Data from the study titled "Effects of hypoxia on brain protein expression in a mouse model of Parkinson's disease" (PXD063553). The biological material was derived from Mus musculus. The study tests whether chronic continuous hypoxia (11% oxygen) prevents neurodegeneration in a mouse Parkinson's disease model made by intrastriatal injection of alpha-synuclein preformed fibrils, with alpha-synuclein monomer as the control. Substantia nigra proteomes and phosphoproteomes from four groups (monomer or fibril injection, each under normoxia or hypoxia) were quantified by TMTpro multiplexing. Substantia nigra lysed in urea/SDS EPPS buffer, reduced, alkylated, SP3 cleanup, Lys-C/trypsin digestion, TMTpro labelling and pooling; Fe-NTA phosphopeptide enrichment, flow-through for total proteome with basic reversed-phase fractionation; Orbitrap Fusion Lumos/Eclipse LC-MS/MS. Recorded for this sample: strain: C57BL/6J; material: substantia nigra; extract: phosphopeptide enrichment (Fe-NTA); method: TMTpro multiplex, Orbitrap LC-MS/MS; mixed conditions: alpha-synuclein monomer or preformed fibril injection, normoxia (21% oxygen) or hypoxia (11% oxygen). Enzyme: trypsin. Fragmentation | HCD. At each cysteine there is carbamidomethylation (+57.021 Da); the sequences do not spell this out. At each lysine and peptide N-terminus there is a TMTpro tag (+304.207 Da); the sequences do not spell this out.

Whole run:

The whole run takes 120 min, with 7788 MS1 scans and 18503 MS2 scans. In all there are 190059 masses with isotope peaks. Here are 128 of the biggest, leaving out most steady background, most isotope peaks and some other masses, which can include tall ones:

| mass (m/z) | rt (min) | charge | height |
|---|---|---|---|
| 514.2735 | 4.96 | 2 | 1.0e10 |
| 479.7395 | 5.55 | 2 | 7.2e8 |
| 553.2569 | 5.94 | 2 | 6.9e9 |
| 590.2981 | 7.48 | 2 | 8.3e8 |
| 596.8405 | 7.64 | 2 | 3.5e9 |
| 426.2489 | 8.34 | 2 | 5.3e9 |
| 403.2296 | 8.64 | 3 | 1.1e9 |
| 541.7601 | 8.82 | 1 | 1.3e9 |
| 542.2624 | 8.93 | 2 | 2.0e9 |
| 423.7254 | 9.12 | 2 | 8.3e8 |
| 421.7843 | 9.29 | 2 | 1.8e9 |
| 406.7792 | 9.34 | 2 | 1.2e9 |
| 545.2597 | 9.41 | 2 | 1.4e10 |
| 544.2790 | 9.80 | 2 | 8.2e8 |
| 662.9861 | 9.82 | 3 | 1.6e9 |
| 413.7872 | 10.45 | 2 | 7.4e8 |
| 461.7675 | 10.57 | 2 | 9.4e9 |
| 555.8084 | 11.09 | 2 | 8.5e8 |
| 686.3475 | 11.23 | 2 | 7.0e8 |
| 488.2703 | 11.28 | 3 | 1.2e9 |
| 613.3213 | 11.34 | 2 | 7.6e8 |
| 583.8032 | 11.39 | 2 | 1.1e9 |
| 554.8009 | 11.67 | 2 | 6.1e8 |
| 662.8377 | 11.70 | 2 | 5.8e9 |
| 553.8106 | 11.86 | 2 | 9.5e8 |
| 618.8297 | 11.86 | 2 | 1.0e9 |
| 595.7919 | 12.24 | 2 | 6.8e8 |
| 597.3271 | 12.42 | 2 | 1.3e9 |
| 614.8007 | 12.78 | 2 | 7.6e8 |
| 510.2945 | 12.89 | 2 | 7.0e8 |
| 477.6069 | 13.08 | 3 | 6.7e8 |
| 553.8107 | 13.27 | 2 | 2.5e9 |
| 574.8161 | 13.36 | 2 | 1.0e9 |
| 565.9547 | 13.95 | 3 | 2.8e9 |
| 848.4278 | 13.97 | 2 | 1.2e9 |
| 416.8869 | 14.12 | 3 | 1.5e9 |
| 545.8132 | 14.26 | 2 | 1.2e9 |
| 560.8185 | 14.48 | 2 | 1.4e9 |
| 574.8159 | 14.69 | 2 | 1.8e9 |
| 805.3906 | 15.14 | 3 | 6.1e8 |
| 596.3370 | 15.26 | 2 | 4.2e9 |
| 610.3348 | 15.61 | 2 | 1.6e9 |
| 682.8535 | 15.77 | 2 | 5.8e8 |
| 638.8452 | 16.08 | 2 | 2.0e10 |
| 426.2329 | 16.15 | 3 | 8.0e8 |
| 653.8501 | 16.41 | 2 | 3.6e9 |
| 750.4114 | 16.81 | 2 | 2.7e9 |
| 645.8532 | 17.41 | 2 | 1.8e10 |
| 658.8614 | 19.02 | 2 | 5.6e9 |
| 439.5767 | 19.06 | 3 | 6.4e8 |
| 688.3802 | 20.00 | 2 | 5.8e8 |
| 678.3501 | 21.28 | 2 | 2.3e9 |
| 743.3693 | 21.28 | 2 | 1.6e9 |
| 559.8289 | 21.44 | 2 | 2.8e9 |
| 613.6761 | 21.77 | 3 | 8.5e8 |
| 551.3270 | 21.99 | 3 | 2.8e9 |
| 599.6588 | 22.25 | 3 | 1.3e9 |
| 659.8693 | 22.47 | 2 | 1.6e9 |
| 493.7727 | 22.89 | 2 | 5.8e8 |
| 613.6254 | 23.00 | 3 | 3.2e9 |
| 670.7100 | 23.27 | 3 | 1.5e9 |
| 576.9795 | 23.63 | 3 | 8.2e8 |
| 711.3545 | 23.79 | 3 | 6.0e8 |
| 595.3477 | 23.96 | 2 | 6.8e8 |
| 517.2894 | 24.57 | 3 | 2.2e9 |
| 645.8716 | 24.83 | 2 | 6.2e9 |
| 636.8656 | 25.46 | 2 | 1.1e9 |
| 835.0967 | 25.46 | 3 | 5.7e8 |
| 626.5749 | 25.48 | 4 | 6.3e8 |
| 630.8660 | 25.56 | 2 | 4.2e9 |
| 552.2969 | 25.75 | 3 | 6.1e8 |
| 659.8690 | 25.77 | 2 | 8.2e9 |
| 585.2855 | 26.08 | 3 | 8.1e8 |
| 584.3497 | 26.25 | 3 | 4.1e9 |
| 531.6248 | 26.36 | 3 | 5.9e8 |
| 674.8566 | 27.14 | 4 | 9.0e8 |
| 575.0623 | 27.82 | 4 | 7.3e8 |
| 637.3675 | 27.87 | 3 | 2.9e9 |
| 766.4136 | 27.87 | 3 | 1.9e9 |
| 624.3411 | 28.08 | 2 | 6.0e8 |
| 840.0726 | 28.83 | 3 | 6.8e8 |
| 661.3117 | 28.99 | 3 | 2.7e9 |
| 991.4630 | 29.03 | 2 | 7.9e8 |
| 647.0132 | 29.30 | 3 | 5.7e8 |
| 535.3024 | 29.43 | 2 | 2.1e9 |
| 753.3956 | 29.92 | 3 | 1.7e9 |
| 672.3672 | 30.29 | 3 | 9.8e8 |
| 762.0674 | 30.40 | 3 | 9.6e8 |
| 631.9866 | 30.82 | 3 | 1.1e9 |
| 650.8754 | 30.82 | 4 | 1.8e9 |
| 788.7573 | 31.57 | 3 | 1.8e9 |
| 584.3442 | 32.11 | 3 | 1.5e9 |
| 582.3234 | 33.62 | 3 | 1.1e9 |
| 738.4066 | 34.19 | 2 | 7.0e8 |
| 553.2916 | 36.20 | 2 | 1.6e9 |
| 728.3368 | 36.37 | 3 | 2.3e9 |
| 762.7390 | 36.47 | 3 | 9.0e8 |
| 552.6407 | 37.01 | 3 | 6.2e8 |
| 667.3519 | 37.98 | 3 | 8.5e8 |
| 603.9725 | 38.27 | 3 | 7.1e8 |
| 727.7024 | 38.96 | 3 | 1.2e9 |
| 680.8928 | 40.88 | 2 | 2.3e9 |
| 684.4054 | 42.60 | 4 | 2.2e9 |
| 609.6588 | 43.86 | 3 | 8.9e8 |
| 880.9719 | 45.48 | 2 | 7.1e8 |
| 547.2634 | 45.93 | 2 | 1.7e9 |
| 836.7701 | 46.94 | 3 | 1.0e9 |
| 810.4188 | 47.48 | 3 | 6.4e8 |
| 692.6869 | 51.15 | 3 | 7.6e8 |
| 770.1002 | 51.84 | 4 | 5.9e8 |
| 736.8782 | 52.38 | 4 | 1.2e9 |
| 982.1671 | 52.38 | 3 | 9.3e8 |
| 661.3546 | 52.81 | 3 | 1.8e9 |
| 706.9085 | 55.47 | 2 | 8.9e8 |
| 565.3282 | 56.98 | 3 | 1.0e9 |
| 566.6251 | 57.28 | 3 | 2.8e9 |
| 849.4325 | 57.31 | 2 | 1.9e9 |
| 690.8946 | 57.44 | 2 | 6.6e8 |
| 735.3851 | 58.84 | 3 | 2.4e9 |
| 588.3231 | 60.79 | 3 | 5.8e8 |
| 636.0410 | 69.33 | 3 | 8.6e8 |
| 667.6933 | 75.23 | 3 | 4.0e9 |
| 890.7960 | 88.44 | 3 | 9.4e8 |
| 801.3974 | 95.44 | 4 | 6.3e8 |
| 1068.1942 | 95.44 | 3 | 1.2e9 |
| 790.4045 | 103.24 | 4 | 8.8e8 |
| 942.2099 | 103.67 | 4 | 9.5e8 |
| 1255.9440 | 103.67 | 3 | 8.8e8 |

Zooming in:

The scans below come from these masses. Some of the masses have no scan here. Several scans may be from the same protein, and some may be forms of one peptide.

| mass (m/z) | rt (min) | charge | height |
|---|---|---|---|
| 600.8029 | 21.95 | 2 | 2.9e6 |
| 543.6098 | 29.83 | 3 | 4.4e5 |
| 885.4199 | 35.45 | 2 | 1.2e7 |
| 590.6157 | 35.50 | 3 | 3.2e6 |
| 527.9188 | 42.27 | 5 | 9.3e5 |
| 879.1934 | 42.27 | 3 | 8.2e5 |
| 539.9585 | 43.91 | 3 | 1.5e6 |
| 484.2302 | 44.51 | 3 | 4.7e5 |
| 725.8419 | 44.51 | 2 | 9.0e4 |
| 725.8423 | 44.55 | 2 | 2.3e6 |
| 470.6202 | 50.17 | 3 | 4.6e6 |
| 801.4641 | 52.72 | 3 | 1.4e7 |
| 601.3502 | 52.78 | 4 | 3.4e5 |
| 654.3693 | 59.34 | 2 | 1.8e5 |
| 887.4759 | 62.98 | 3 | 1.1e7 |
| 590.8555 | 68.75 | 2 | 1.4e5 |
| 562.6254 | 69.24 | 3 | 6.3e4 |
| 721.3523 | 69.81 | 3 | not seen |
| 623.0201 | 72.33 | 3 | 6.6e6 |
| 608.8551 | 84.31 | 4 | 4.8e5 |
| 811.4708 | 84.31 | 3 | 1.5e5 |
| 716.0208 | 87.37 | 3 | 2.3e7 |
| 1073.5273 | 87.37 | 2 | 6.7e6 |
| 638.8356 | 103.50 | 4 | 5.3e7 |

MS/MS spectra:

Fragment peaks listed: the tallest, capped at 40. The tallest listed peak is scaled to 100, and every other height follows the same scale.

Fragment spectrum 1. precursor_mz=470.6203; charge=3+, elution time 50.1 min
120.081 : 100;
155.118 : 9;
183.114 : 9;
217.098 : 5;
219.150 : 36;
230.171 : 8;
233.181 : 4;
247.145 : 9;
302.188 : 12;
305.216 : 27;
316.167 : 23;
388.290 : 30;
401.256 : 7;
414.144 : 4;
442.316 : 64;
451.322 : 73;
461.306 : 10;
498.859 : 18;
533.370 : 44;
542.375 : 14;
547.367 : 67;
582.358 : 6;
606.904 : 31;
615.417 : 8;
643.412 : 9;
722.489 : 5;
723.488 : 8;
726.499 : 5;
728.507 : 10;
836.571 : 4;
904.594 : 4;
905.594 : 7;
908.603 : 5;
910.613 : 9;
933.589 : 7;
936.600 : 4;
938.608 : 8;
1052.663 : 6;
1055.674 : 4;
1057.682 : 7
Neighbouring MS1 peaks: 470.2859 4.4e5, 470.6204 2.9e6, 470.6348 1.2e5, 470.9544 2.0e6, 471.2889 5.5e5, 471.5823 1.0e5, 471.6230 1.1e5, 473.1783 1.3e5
Fragment annotation: -
Hits: no confident match

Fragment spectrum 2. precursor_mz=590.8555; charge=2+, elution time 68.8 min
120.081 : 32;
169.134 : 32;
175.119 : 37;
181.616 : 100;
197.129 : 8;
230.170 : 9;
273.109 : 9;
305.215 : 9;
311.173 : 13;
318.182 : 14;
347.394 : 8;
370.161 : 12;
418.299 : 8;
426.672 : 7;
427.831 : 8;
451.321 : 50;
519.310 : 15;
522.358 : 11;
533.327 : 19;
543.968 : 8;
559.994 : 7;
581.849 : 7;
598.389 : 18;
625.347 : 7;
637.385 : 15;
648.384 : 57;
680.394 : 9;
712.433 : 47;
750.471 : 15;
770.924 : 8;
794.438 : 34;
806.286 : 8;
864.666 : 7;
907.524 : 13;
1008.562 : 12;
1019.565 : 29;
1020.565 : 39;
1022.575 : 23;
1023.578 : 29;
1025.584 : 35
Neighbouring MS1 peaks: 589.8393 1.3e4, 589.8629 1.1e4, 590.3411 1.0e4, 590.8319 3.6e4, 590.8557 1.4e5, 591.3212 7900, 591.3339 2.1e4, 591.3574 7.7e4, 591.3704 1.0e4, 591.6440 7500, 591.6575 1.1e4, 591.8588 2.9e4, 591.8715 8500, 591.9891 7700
Fragment annotation: immonium F = 120.081; y1 = 175.119; whole tag = 305.215; b1 = 418.299; b2 = 533.327; p-H2O++ = 581.849; y5 = 648.384; b3 = 680.394; b4 = 794.438; b5 = 907.524
Hits:
  LDFNLVR (almost certain)
Protein: Bifunctional purine biosynthesis protein ATIC (Atic, Q9CWJ9)

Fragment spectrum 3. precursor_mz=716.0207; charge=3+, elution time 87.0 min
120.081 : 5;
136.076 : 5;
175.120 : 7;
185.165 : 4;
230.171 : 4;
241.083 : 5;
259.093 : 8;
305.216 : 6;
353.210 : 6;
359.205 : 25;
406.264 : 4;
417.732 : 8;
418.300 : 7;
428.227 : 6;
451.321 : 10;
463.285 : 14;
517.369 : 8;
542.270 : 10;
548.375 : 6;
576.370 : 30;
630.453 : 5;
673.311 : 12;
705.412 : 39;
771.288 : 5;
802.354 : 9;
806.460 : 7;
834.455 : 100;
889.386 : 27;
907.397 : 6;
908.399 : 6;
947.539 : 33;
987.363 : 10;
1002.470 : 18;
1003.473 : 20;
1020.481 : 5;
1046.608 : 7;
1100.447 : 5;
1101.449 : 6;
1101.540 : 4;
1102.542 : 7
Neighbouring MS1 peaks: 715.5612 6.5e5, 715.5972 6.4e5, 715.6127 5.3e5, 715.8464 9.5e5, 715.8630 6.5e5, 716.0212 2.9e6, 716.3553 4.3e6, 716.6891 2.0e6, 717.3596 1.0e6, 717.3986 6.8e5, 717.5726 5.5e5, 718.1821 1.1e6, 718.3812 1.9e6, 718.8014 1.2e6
Fragment annotation: y1 = 175.120; internal EE-H2O = 241.083; internal EE = 259.093; whole tag = 305.216; y3 = 359.205; b1 = 406.264; y4-H3PO4 = 428.227; b2 = 463.285; y5-H3PO4 = 542.270; a3 = 548.375; b3 = 576.370; y6-H3PO4 = 673.311; b4 = 705.412; y6 = 771.288; y7-H3PO4 = 802.354; a5 = 806.460; b5 = 834.455; y8-H3PO4 = 889.386; b6 = 947.539; y8 = 987.363; y9-H3PO4 = 1002.470; y9-H3PO4 M+1 = 1003.473; b7 = 1046.608; y9 = 1100.447; y9 M+1 = 1101.449; y10-H3PO4 = 1101.540
Hits:
  TGLEELVLSEMNS[Phospho]PSR (almost certain)
Protein: GRIP1-associated protein 1 (Gripap1, Q8VD04)

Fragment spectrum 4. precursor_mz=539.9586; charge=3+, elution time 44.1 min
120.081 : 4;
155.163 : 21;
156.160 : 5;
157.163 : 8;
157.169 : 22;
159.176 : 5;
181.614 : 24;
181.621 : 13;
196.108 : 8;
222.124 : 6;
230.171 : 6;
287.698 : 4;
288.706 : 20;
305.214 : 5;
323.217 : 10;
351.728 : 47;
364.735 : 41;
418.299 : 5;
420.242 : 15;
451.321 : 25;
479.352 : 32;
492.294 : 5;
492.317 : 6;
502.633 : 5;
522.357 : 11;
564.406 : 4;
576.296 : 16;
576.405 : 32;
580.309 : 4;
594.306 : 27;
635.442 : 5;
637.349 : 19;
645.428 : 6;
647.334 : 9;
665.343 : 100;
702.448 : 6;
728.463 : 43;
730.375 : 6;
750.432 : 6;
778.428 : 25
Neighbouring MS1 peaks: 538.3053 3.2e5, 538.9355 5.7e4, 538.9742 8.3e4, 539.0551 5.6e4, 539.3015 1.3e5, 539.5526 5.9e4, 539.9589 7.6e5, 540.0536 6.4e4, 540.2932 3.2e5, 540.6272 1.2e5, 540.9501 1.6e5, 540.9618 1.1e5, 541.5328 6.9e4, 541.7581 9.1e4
Fragment annotation: -
Hits: unidentified

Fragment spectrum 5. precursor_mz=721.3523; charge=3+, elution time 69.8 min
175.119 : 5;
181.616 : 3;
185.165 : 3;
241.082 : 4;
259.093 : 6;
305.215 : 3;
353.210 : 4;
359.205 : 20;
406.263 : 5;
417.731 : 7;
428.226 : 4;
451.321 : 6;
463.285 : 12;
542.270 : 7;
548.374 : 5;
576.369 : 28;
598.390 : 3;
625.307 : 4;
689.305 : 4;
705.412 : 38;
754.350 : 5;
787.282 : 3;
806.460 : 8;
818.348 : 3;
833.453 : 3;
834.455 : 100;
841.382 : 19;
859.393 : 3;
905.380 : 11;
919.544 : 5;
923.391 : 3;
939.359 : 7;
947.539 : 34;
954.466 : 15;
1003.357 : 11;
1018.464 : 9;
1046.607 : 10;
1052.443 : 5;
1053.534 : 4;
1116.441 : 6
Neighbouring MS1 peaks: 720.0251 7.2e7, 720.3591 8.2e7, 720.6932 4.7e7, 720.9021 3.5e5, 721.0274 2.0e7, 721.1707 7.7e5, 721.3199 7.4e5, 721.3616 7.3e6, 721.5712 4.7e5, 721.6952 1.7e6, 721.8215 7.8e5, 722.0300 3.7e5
Relative to scan 3, the neutral mass is about 15.99 Da heavier. Shared peaks include that scan's b2, b3, b4, b5, b6, b7, y1 and y3. Shifted by that mass: scan 3's y6 to 787.282, y8 to 1003.357, y9 to 1116.441.
Fragment annotation: y1 = 175.119; internal EE-H2O = 241.082; internal EE = 259.093; whole tag = 305.215; y3 = 359.205; b1 = 406.263; y4-H3PO4 = 428.226; b2 = 463.285; y5-H3PO4 = 542.270; a3 = 548.374; b3 = 576.369; y6-H3PO4 = 689.305; b4 = 705.412; y6 = 787.282; a5 = 806.460; y7-H3PO4 = 818.348; b5 = 834.455; y14-H2O++ = 841.382; y8-H3PO4 = 905.380; a6 = 919.544; y8-CH4SO = 939.359; b6 = 947.539; y8 = 1003.357; y9-H3PO4 = 1018.464; b7 = 1046.607; y9-CH4SO = 1052.443; y9 = 1116.441
Hits:
  TGLEELVLSEM[Oxidation]NS[Phospho]PSR (almost certain)
Protein: GRIP1-associated protein 1 (Gripap1, Q8VD04)

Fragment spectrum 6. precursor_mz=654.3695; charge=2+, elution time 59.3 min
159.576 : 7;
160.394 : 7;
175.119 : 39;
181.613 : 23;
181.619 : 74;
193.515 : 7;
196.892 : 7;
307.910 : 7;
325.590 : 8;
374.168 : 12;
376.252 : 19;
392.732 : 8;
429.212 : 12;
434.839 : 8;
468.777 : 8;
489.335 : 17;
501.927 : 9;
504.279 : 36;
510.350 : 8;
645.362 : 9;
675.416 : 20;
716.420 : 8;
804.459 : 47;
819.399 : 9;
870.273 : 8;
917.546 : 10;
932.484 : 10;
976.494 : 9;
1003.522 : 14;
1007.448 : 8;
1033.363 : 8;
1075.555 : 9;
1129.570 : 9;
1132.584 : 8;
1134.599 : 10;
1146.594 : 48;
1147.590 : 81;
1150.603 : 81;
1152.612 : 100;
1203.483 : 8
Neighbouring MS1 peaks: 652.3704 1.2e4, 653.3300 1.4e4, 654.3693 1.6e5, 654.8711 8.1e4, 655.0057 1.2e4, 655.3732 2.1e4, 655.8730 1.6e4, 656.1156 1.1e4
Fragment annotation: y1 = 175.119; y3-NH3 = 374.168; b1 = 376.252; internal LWE = 429.212; b2 = 489.335; y4 = 504.279; p-H2O++ = 645.362; b3 = 675.416; b4 = 804.459; y6 = 819.399; b5 = 917.546; y7 = 932.484
Hits:
  ALWELSER (almost certain)
Protein: WW domain-containing oxidoreductase (Wwox, Q91WL8)

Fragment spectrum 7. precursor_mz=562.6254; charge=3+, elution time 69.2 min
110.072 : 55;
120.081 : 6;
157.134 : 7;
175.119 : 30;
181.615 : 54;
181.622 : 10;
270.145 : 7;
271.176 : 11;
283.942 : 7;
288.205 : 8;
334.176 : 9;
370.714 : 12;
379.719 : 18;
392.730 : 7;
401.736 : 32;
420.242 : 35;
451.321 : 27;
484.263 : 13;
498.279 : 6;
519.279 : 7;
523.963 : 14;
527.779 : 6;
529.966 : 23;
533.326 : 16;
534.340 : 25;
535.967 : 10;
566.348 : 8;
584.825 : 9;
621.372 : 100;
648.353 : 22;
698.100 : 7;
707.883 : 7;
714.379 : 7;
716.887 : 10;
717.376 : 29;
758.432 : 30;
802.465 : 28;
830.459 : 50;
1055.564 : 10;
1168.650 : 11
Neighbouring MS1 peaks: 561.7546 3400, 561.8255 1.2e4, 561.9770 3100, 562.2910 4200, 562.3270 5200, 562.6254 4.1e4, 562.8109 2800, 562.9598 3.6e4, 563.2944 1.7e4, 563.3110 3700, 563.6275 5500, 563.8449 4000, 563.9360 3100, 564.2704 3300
Fragment annotation: immonium H = 110.072; immonium F = 120.081; y1 = 175.119; y2-NH3 = 271.176; y2 = 288.205; internal SFV = 334.176; y6-H2O++ = 370.714; y6++ = 379.719; b1 = 420.242; b6-H3PO4++ = 484.263; b7-H3PO4++ = 527.779; p-H3PO4+++ = 529.966; b2 = 533.326; y4 = 534.340; y10-H3PO4++ = 584.825; y5 = 621.372; b3 = 648.353; b4-H3PO4 = 717.376; y6 = 758.432; b5-H3PO4 = 830.459; y9-H3PO4 = 1055.564; y10-H3PO4 = 1168.650
Hits:
  DLDS[Phospho]LHSFVLR (almost certain)
Protein: Thioredoxin domain-containing protein 5 (Txndc5, Q91W90)

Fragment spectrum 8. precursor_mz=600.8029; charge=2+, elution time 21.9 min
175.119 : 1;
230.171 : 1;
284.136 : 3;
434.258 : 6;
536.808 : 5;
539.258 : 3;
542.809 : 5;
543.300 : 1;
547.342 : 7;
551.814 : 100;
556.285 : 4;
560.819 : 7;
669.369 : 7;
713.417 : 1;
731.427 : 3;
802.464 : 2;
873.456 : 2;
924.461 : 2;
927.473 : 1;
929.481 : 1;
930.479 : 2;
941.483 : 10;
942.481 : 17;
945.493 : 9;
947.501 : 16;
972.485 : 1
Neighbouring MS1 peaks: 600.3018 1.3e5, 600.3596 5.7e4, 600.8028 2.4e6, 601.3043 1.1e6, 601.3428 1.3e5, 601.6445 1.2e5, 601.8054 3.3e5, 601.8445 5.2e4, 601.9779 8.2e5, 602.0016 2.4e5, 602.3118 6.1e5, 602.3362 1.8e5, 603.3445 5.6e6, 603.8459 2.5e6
Fragment annotation: y1 = 175.119; b1 = 434.258; b2 = 547.342; p-H3PO4++ = 551.814; y6-H3PO4 = 556.285; y7-H3PO4 = 669.369; b4-H2O = 713.417; b4 = 731.427; b5 = 802.464
Hits:
  ELPSAGS[Phospho]R (almost certain)
Protein: Dynamin-1-like protein (Dnm1l, Q8K1M6)

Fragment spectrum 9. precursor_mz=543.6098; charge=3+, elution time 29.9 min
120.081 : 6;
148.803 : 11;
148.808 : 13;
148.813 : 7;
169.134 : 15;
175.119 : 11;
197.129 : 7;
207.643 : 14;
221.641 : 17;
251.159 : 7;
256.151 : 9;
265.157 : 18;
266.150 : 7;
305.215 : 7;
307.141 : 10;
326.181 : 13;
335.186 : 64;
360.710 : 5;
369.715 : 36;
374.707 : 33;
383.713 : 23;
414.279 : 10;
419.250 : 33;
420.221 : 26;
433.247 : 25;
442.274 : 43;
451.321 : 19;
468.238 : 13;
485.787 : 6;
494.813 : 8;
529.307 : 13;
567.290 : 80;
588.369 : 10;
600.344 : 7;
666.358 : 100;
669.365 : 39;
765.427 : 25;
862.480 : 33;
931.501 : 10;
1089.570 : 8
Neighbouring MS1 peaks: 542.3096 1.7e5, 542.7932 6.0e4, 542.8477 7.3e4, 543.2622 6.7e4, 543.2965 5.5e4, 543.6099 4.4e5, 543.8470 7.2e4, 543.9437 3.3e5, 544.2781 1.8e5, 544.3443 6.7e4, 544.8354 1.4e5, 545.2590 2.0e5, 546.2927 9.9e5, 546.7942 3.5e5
Fragment annotation: immonium F = 120.081; internal PV-CO = 169.134; y1 = 175.119; internal PV = 197.129; b1++ = 221.641; b2-H2O++ = 256.151; b2++ = 265.157; whole tag = 305.215; b4-H3PO4++ = 335.186; y7-NH3++ = 374.707; b5-H3PO4++ = 383.713; a1 = 414.279; y4 = 420.221; b6-H3PO4++ = 433.247; b1 = 442.274; b2 = 529.307; y5 = 567.290; b3 = 600.344; y6 = 666.358; b4-H3PO4 = 669.365; y7 = 765.427; y8 = 862.480; y9-H3PO4 = 931.501; y11-H3PO4 = 1089.570
Hits:
  HSAS[Phospho]PVVFSSAR (almost certain)
Protein: Signal-induced proliferation-associated 1-like protein 1 (Sipa1l1, Q8C0T5)

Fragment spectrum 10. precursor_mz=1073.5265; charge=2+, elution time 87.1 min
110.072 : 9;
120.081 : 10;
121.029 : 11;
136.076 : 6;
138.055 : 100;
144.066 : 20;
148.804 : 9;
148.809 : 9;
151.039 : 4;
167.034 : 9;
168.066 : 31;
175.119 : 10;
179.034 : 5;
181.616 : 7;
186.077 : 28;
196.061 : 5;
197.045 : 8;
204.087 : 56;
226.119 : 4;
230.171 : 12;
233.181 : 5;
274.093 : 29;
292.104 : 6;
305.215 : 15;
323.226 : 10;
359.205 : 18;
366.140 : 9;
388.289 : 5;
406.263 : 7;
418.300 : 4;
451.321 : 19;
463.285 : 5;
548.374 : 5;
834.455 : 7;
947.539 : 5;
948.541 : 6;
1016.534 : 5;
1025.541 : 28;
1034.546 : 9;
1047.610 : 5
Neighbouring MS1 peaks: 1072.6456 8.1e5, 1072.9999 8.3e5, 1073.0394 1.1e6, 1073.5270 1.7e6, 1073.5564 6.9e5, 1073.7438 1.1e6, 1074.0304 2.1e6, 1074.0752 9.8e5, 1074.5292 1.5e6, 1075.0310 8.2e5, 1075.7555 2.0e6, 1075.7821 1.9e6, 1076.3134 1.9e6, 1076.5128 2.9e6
The same neutral mass as scan 3, at another charge and at about the same time. Shared peaks include that scan's b1, b2, b5, b6, y1 and y3.
Fragment annotation: y1 = 175.119; whole tag = 305.215; y3 = 359.205; b1 = 406.263; b2 = 463.285; a3 = 548.374; b5 = 834.455; b6 = 947.539; b6 M+1 = 948.541
Hits:
  TGLEELVLSEMNS[Phospho]PSR (more likely than not)
  TGLEELVLS[Phospho]EMNSPSR (less likely)
Localization is not certain.
Protein: GRIP1-associated protein 1 (Gripap1, Q8VD04)

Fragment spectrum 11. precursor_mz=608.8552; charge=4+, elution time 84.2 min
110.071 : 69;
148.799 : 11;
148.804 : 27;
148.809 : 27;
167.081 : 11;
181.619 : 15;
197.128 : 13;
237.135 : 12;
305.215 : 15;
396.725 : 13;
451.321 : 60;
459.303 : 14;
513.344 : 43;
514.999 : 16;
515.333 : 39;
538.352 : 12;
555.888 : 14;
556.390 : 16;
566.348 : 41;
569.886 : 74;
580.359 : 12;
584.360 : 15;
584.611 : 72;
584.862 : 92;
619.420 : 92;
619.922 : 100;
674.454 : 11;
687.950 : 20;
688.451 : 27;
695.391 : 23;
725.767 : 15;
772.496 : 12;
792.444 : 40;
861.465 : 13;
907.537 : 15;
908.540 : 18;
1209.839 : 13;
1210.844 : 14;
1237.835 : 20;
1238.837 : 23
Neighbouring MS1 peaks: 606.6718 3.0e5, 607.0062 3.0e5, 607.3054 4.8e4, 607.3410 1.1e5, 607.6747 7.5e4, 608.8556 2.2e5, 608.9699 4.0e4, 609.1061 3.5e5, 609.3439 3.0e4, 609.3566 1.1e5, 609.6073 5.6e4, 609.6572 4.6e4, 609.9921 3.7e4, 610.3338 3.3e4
Fragment annotation: immonium H = 110.071; internal VH = 237.135; whole tag = 305.215; y4++ = 396.725; y1 = 451.321; b6++ = 513.344; y2 = 566.348; b7++ = 569.886; p-H3PO4++++ = 584.360; b8++ = 619.420; b8++ M+1 = 619.922; b9++ = 687.950; b9++ M+1 = 688.451; y3 = 695.391; y4 = 792.444; y5-H3PO4 = 861.465; a8 = 1209.839; a8 M+1 = 1210.844; b8 = 1237.835; b8 M+1 = 1238.837
Hits:
  RPLILQLVHVS[Phospho]PEDK (almost certain)
Protein: Dynamin-1-like protein (Dnm1l, Q8K1M6)

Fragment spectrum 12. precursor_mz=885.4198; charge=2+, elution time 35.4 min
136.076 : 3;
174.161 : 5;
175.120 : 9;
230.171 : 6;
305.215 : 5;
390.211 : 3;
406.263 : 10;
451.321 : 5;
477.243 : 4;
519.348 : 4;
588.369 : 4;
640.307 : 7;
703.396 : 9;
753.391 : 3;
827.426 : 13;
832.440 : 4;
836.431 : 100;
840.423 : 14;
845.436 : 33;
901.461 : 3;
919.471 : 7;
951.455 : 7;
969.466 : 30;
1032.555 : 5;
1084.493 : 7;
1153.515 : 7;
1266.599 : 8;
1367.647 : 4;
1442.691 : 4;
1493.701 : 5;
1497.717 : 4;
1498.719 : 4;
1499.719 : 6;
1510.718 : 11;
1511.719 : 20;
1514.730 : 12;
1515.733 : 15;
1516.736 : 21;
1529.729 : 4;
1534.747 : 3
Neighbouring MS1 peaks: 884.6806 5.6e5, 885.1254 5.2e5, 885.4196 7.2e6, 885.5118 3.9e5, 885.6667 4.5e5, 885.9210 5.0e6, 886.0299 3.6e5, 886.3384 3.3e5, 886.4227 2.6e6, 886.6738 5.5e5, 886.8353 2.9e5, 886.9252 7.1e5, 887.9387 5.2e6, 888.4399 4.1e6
Fragment annotation: immonium Y = 136.076; y1 = 175.120; whole tag = 305.215; y3 = 390.211; b1 = 406.263; y4 = 477.243; b2 = 519.348; b3-H3PO4 = 588.369; y5 = 640.307; b4-H3PO4 = 703.396; y6 = 753.391; b5-H3PO4 = 832.440; p-H3PO4++ = 836.431; y7 = 840.423; b6-H3PO4 = 919.471; y8-H2O = 951.455; y8 = 969.466; b7-H3PO4 = 1032.555; y9 = 1084.493; y10-H3PO4 = 1153.515; y11-H3PO4 = 1266.599
Hits:
  TLS[Phospho]DESIYSSQR (almost certain)
Protein: Signal-induced proliferation-associated 1-like protein 1 (Sipa1l1, Q8C0T5)

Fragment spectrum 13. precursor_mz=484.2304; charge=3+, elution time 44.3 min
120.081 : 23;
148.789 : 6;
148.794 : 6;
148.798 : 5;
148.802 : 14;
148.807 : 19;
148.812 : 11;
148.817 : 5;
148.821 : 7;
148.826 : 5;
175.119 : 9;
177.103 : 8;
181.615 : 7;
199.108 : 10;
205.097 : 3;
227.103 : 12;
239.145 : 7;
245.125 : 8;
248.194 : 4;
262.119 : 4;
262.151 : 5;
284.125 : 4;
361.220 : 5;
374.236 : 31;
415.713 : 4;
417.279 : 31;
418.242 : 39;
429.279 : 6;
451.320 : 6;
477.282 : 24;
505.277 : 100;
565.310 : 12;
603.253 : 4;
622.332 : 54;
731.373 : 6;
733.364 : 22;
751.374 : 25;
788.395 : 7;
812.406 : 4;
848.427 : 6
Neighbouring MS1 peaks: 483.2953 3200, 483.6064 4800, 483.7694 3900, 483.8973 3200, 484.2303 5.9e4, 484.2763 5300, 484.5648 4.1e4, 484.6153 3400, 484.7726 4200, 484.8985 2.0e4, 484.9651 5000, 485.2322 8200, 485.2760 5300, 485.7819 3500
Fragment annotation: immonium F = 120.081; y1 = 175.119; internal GF-CO = 177.103; internal PE-CO = 199.108; internal GF = 205.097; internal PE = 227.103; y2-NH3 = 245.125; internal GFG = 262.119; y2 = 262.151; internal PEG = 284.125; y3 = 361.220; y8-H2O++ = 415.713; y4 = 418.242; b2-H3PO4 = 505.277; y5 = 565.310; b2 = 603.253; y6 = 622.332; b4-H3PO4 = 731.373; y7-H2O = 733.364; y7 = 751.374; b5-H3PO4 = 788.395; y8 = 848.427
Hits:
  S[Phospho]MPEGFGVSR (almost certain)
Protein: Signal-induced proliferation-associated 1-like protein 1 (Sipa1l1, Q8C0T5)

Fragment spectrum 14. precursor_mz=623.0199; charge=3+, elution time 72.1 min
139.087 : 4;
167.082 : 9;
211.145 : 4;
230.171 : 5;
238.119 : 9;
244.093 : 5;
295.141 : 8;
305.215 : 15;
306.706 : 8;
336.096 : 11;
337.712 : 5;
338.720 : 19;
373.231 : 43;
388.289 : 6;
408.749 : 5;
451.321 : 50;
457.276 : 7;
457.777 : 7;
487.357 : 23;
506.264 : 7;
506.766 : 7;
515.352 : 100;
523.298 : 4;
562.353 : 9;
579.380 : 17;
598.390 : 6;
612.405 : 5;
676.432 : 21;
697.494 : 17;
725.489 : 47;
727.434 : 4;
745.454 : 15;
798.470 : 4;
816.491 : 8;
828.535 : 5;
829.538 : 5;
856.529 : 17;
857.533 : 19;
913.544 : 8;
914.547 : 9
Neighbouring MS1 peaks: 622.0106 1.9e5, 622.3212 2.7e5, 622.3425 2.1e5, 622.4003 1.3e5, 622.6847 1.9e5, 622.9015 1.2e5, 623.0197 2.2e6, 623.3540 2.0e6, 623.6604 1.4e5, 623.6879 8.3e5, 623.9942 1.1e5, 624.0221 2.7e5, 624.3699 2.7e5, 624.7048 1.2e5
Fragment annotation: internal IP = 211.145; whole tag = 305.215; internal PAS[Phospho] = 336.096; y3++ = 338.720; y4-H3PO4++ = 373.231; y5-H3PO4++ = 408.749; y1 = 451.321; y6-H3PO4++ = 457.276; y6-H3PO4++ M+1 = 457.777; a2 = 487.357; y6++ = 506.264; y6++ M+1 = 506.766; b2 = 515.352; y2-NH3 = 562.353; y2 = 579.380; b3 = 612.405; y3 = 676.432; a4 = 697.494; b4 = 725.489; y4-H3PO4 = 745.454; y5-H3PO4 = 816.491; a5 = 828.535; a5 M+1 = 829.538; b5 = 856.529; y6-H3PO4 = 913.544; y6-H3PO4 M+1 = 914.547
Hits:
  PIPIMPAS[Phospho]PQK (almost certain)
Protein: Dynamin-1-like protein (Dnm1l, Q8K1M6)

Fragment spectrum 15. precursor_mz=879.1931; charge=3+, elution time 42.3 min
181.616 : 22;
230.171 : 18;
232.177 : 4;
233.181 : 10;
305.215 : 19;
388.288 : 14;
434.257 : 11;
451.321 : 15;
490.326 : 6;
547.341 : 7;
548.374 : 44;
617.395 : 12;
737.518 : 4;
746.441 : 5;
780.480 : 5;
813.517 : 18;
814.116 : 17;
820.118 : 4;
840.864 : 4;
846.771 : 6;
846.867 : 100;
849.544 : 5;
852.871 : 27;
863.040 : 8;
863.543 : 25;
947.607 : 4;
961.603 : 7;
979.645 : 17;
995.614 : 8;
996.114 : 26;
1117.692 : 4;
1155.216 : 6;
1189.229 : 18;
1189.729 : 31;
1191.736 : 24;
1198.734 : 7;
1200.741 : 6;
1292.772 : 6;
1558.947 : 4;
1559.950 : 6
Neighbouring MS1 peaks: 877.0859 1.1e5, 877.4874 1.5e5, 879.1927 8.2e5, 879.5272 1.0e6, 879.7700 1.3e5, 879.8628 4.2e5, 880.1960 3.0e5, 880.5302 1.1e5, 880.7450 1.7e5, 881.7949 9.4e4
Fragment annotation: whole tag = 305.215; b1 = 434.257; y1 = 451.321; b3++ = 490.326; b2 = 547.341; y2 = 548.374; y3-H3PO4 = 617.395; internal KPSE = 746.441; y5-H3PO4 = 813.517; b7++ = 863.040; b3 = 979.645; b10-H3PO4++ = 995.614; b6 = 1292.772; y9-H3PO4 = 1558.947; y9-H3PO4 M+1 = 1559.950
Hits:
  EIKPSEKPVS[Phospho]PK (almost certain)
Protein: Rho guanine nucleotide exchange factor 7 (Arhgef7, Q9ES28)

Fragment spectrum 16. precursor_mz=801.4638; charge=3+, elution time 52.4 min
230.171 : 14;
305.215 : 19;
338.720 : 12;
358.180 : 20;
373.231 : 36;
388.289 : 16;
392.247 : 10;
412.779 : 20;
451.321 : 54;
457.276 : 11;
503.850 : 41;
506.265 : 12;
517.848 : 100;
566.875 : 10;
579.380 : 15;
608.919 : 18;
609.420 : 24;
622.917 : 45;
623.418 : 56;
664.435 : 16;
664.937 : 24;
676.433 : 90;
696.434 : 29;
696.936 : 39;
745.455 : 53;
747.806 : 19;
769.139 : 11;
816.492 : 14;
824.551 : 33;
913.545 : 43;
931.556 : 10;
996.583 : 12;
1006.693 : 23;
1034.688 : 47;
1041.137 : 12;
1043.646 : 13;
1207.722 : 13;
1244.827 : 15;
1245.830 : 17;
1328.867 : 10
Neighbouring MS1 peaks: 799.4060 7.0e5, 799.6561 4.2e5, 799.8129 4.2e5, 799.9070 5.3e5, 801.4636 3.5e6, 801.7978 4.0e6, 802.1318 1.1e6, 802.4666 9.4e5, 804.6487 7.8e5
Relative to scan 14, this peptide measures about 535.33 Da heavier. Shared peaks include that scan's y1, y2, y3, y3++ and y6++.
Fragment annotation: whole tag = 305.215; y3++ = 338.720; internal PIM[Oxidation] = 358.180; y4-H3PO4++ = 373.231; b1 = 392.247; b2++ = 412.779; y1 = 451.321; y6-H3PO4++ = 457.276; y6++ = 506.265; b4++ = 517.848; y2 = 579.380; b6++ = 622.917; b6++ M+1 = 623.418; y3 = 676.433; b7++ = 696.434; b7++ M+1 = 696.936; y4-H3PO4 = 745.455; y5-H3PO4 = 816.492; b2 = 824.551; y6-H3PO4 = 913.545; a4 = 1006.693; b4 = 1034.688; b6 = 1244.827; b6 M+1 = 1245.830
Hits:
  SKPIPIM[Oxidation]PAS[Phospho]PQK (almost certain)
Protein: Dynamin-1-like protein (Dnm1l, Q8K1M6)

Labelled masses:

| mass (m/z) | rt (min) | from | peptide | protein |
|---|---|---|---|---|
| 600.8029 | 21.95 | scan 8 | ELPSAGS[Phospho]R | Dnm1l |
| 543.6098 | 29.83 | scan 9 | HSAS[Phospho]PVVFSSAR | Sipa1l1 |
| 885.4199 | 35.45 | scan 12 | TLS[Phospho]DESIYSSQR | Sipa1l1 |
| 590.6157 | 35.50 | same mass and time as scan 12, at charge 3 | TLS[Phospho]DESIYSSQR | Sipa1l1 |
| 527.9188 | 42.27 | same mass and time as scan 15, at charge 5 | EIKPSEKPVS[Phospho]PK | Arhgef7 |
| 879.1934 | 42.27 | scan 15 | EIKPSEKPVS[Phospho]PK | Arhgef7 |
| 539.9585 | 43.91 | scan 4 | unlabelled | - |
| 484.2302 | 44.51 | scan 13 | S[Phospho]MPEGFGVSR | Sipa1l1 |
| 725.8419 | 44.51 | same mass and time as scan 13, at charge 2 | S[Phospho]MPEGFGVSR | Sipa1l1 |
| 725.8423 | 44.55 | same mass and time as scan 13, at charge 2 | S[Phospho]MPEGFGVSR | Sipa1l1 |
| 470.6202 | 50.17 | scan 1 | unlabelled | - |
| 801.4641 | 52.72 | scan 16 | SKPIPIM[Oxidation]PAS[Phospho]PQK | Dnm1l |
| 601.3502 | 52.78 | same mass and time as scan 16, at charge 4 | SKPIPIM[Oxidation]PAS[Phospho]PQK | Dnm1l |
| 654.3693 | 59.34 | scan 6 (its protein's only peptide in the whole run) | ALWELSER | Wwox (rests on one peptide) |
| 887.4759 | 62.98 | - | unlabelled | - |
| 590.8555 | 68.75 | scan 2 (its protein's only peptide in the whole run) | LDFNLVR | Atic (rests on one peptide) |
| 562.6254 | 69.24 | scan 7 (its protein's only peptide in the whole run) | DLDS[Phospho]LHSFVLR | Txndc5 (rests on one peptide) |
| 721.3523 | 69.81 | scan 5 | TGLEELVLSEM[Oxidation]NS[Phospho]PSR | Gripap1 |
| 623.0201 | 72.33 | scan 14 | PIPIMPAS[Phospho]PQK | Dnm1l |
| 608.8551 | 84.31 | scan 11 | RPLILQLVHVS[Phospho]PEDK | Dnm1l |
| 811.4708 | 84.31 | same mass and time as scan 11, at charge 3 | RPLILQLVHVS[Phospho]PEDK | Dnm1l |
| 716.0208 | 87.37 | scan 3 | TGLEELVLSEMNS[Phospho]PSR | Gripap1 |
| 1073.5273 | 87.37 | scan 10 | TGLEELVLSEMNS[Phospho]PSR (site uncertain) | Gripap1 |
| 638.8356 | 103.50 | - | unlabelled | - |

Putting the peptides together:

- Scans 8, 11, 14 and 16: 4 peptides of Dynamin-1-like protein (Dnm1l, Q8K1M6). These scans cover residues 61-75, 523-530 and 607-619 of its 736 residues.
- Scans 9, 12 and 13: 3 peptides of Signal-induced proliferation-associated 1-like protein 1 (Sipa1l1, Q8C0T5). These scans cover residues 1170-1179, 1409-1420 and 1562-1573 of its 1782 residues.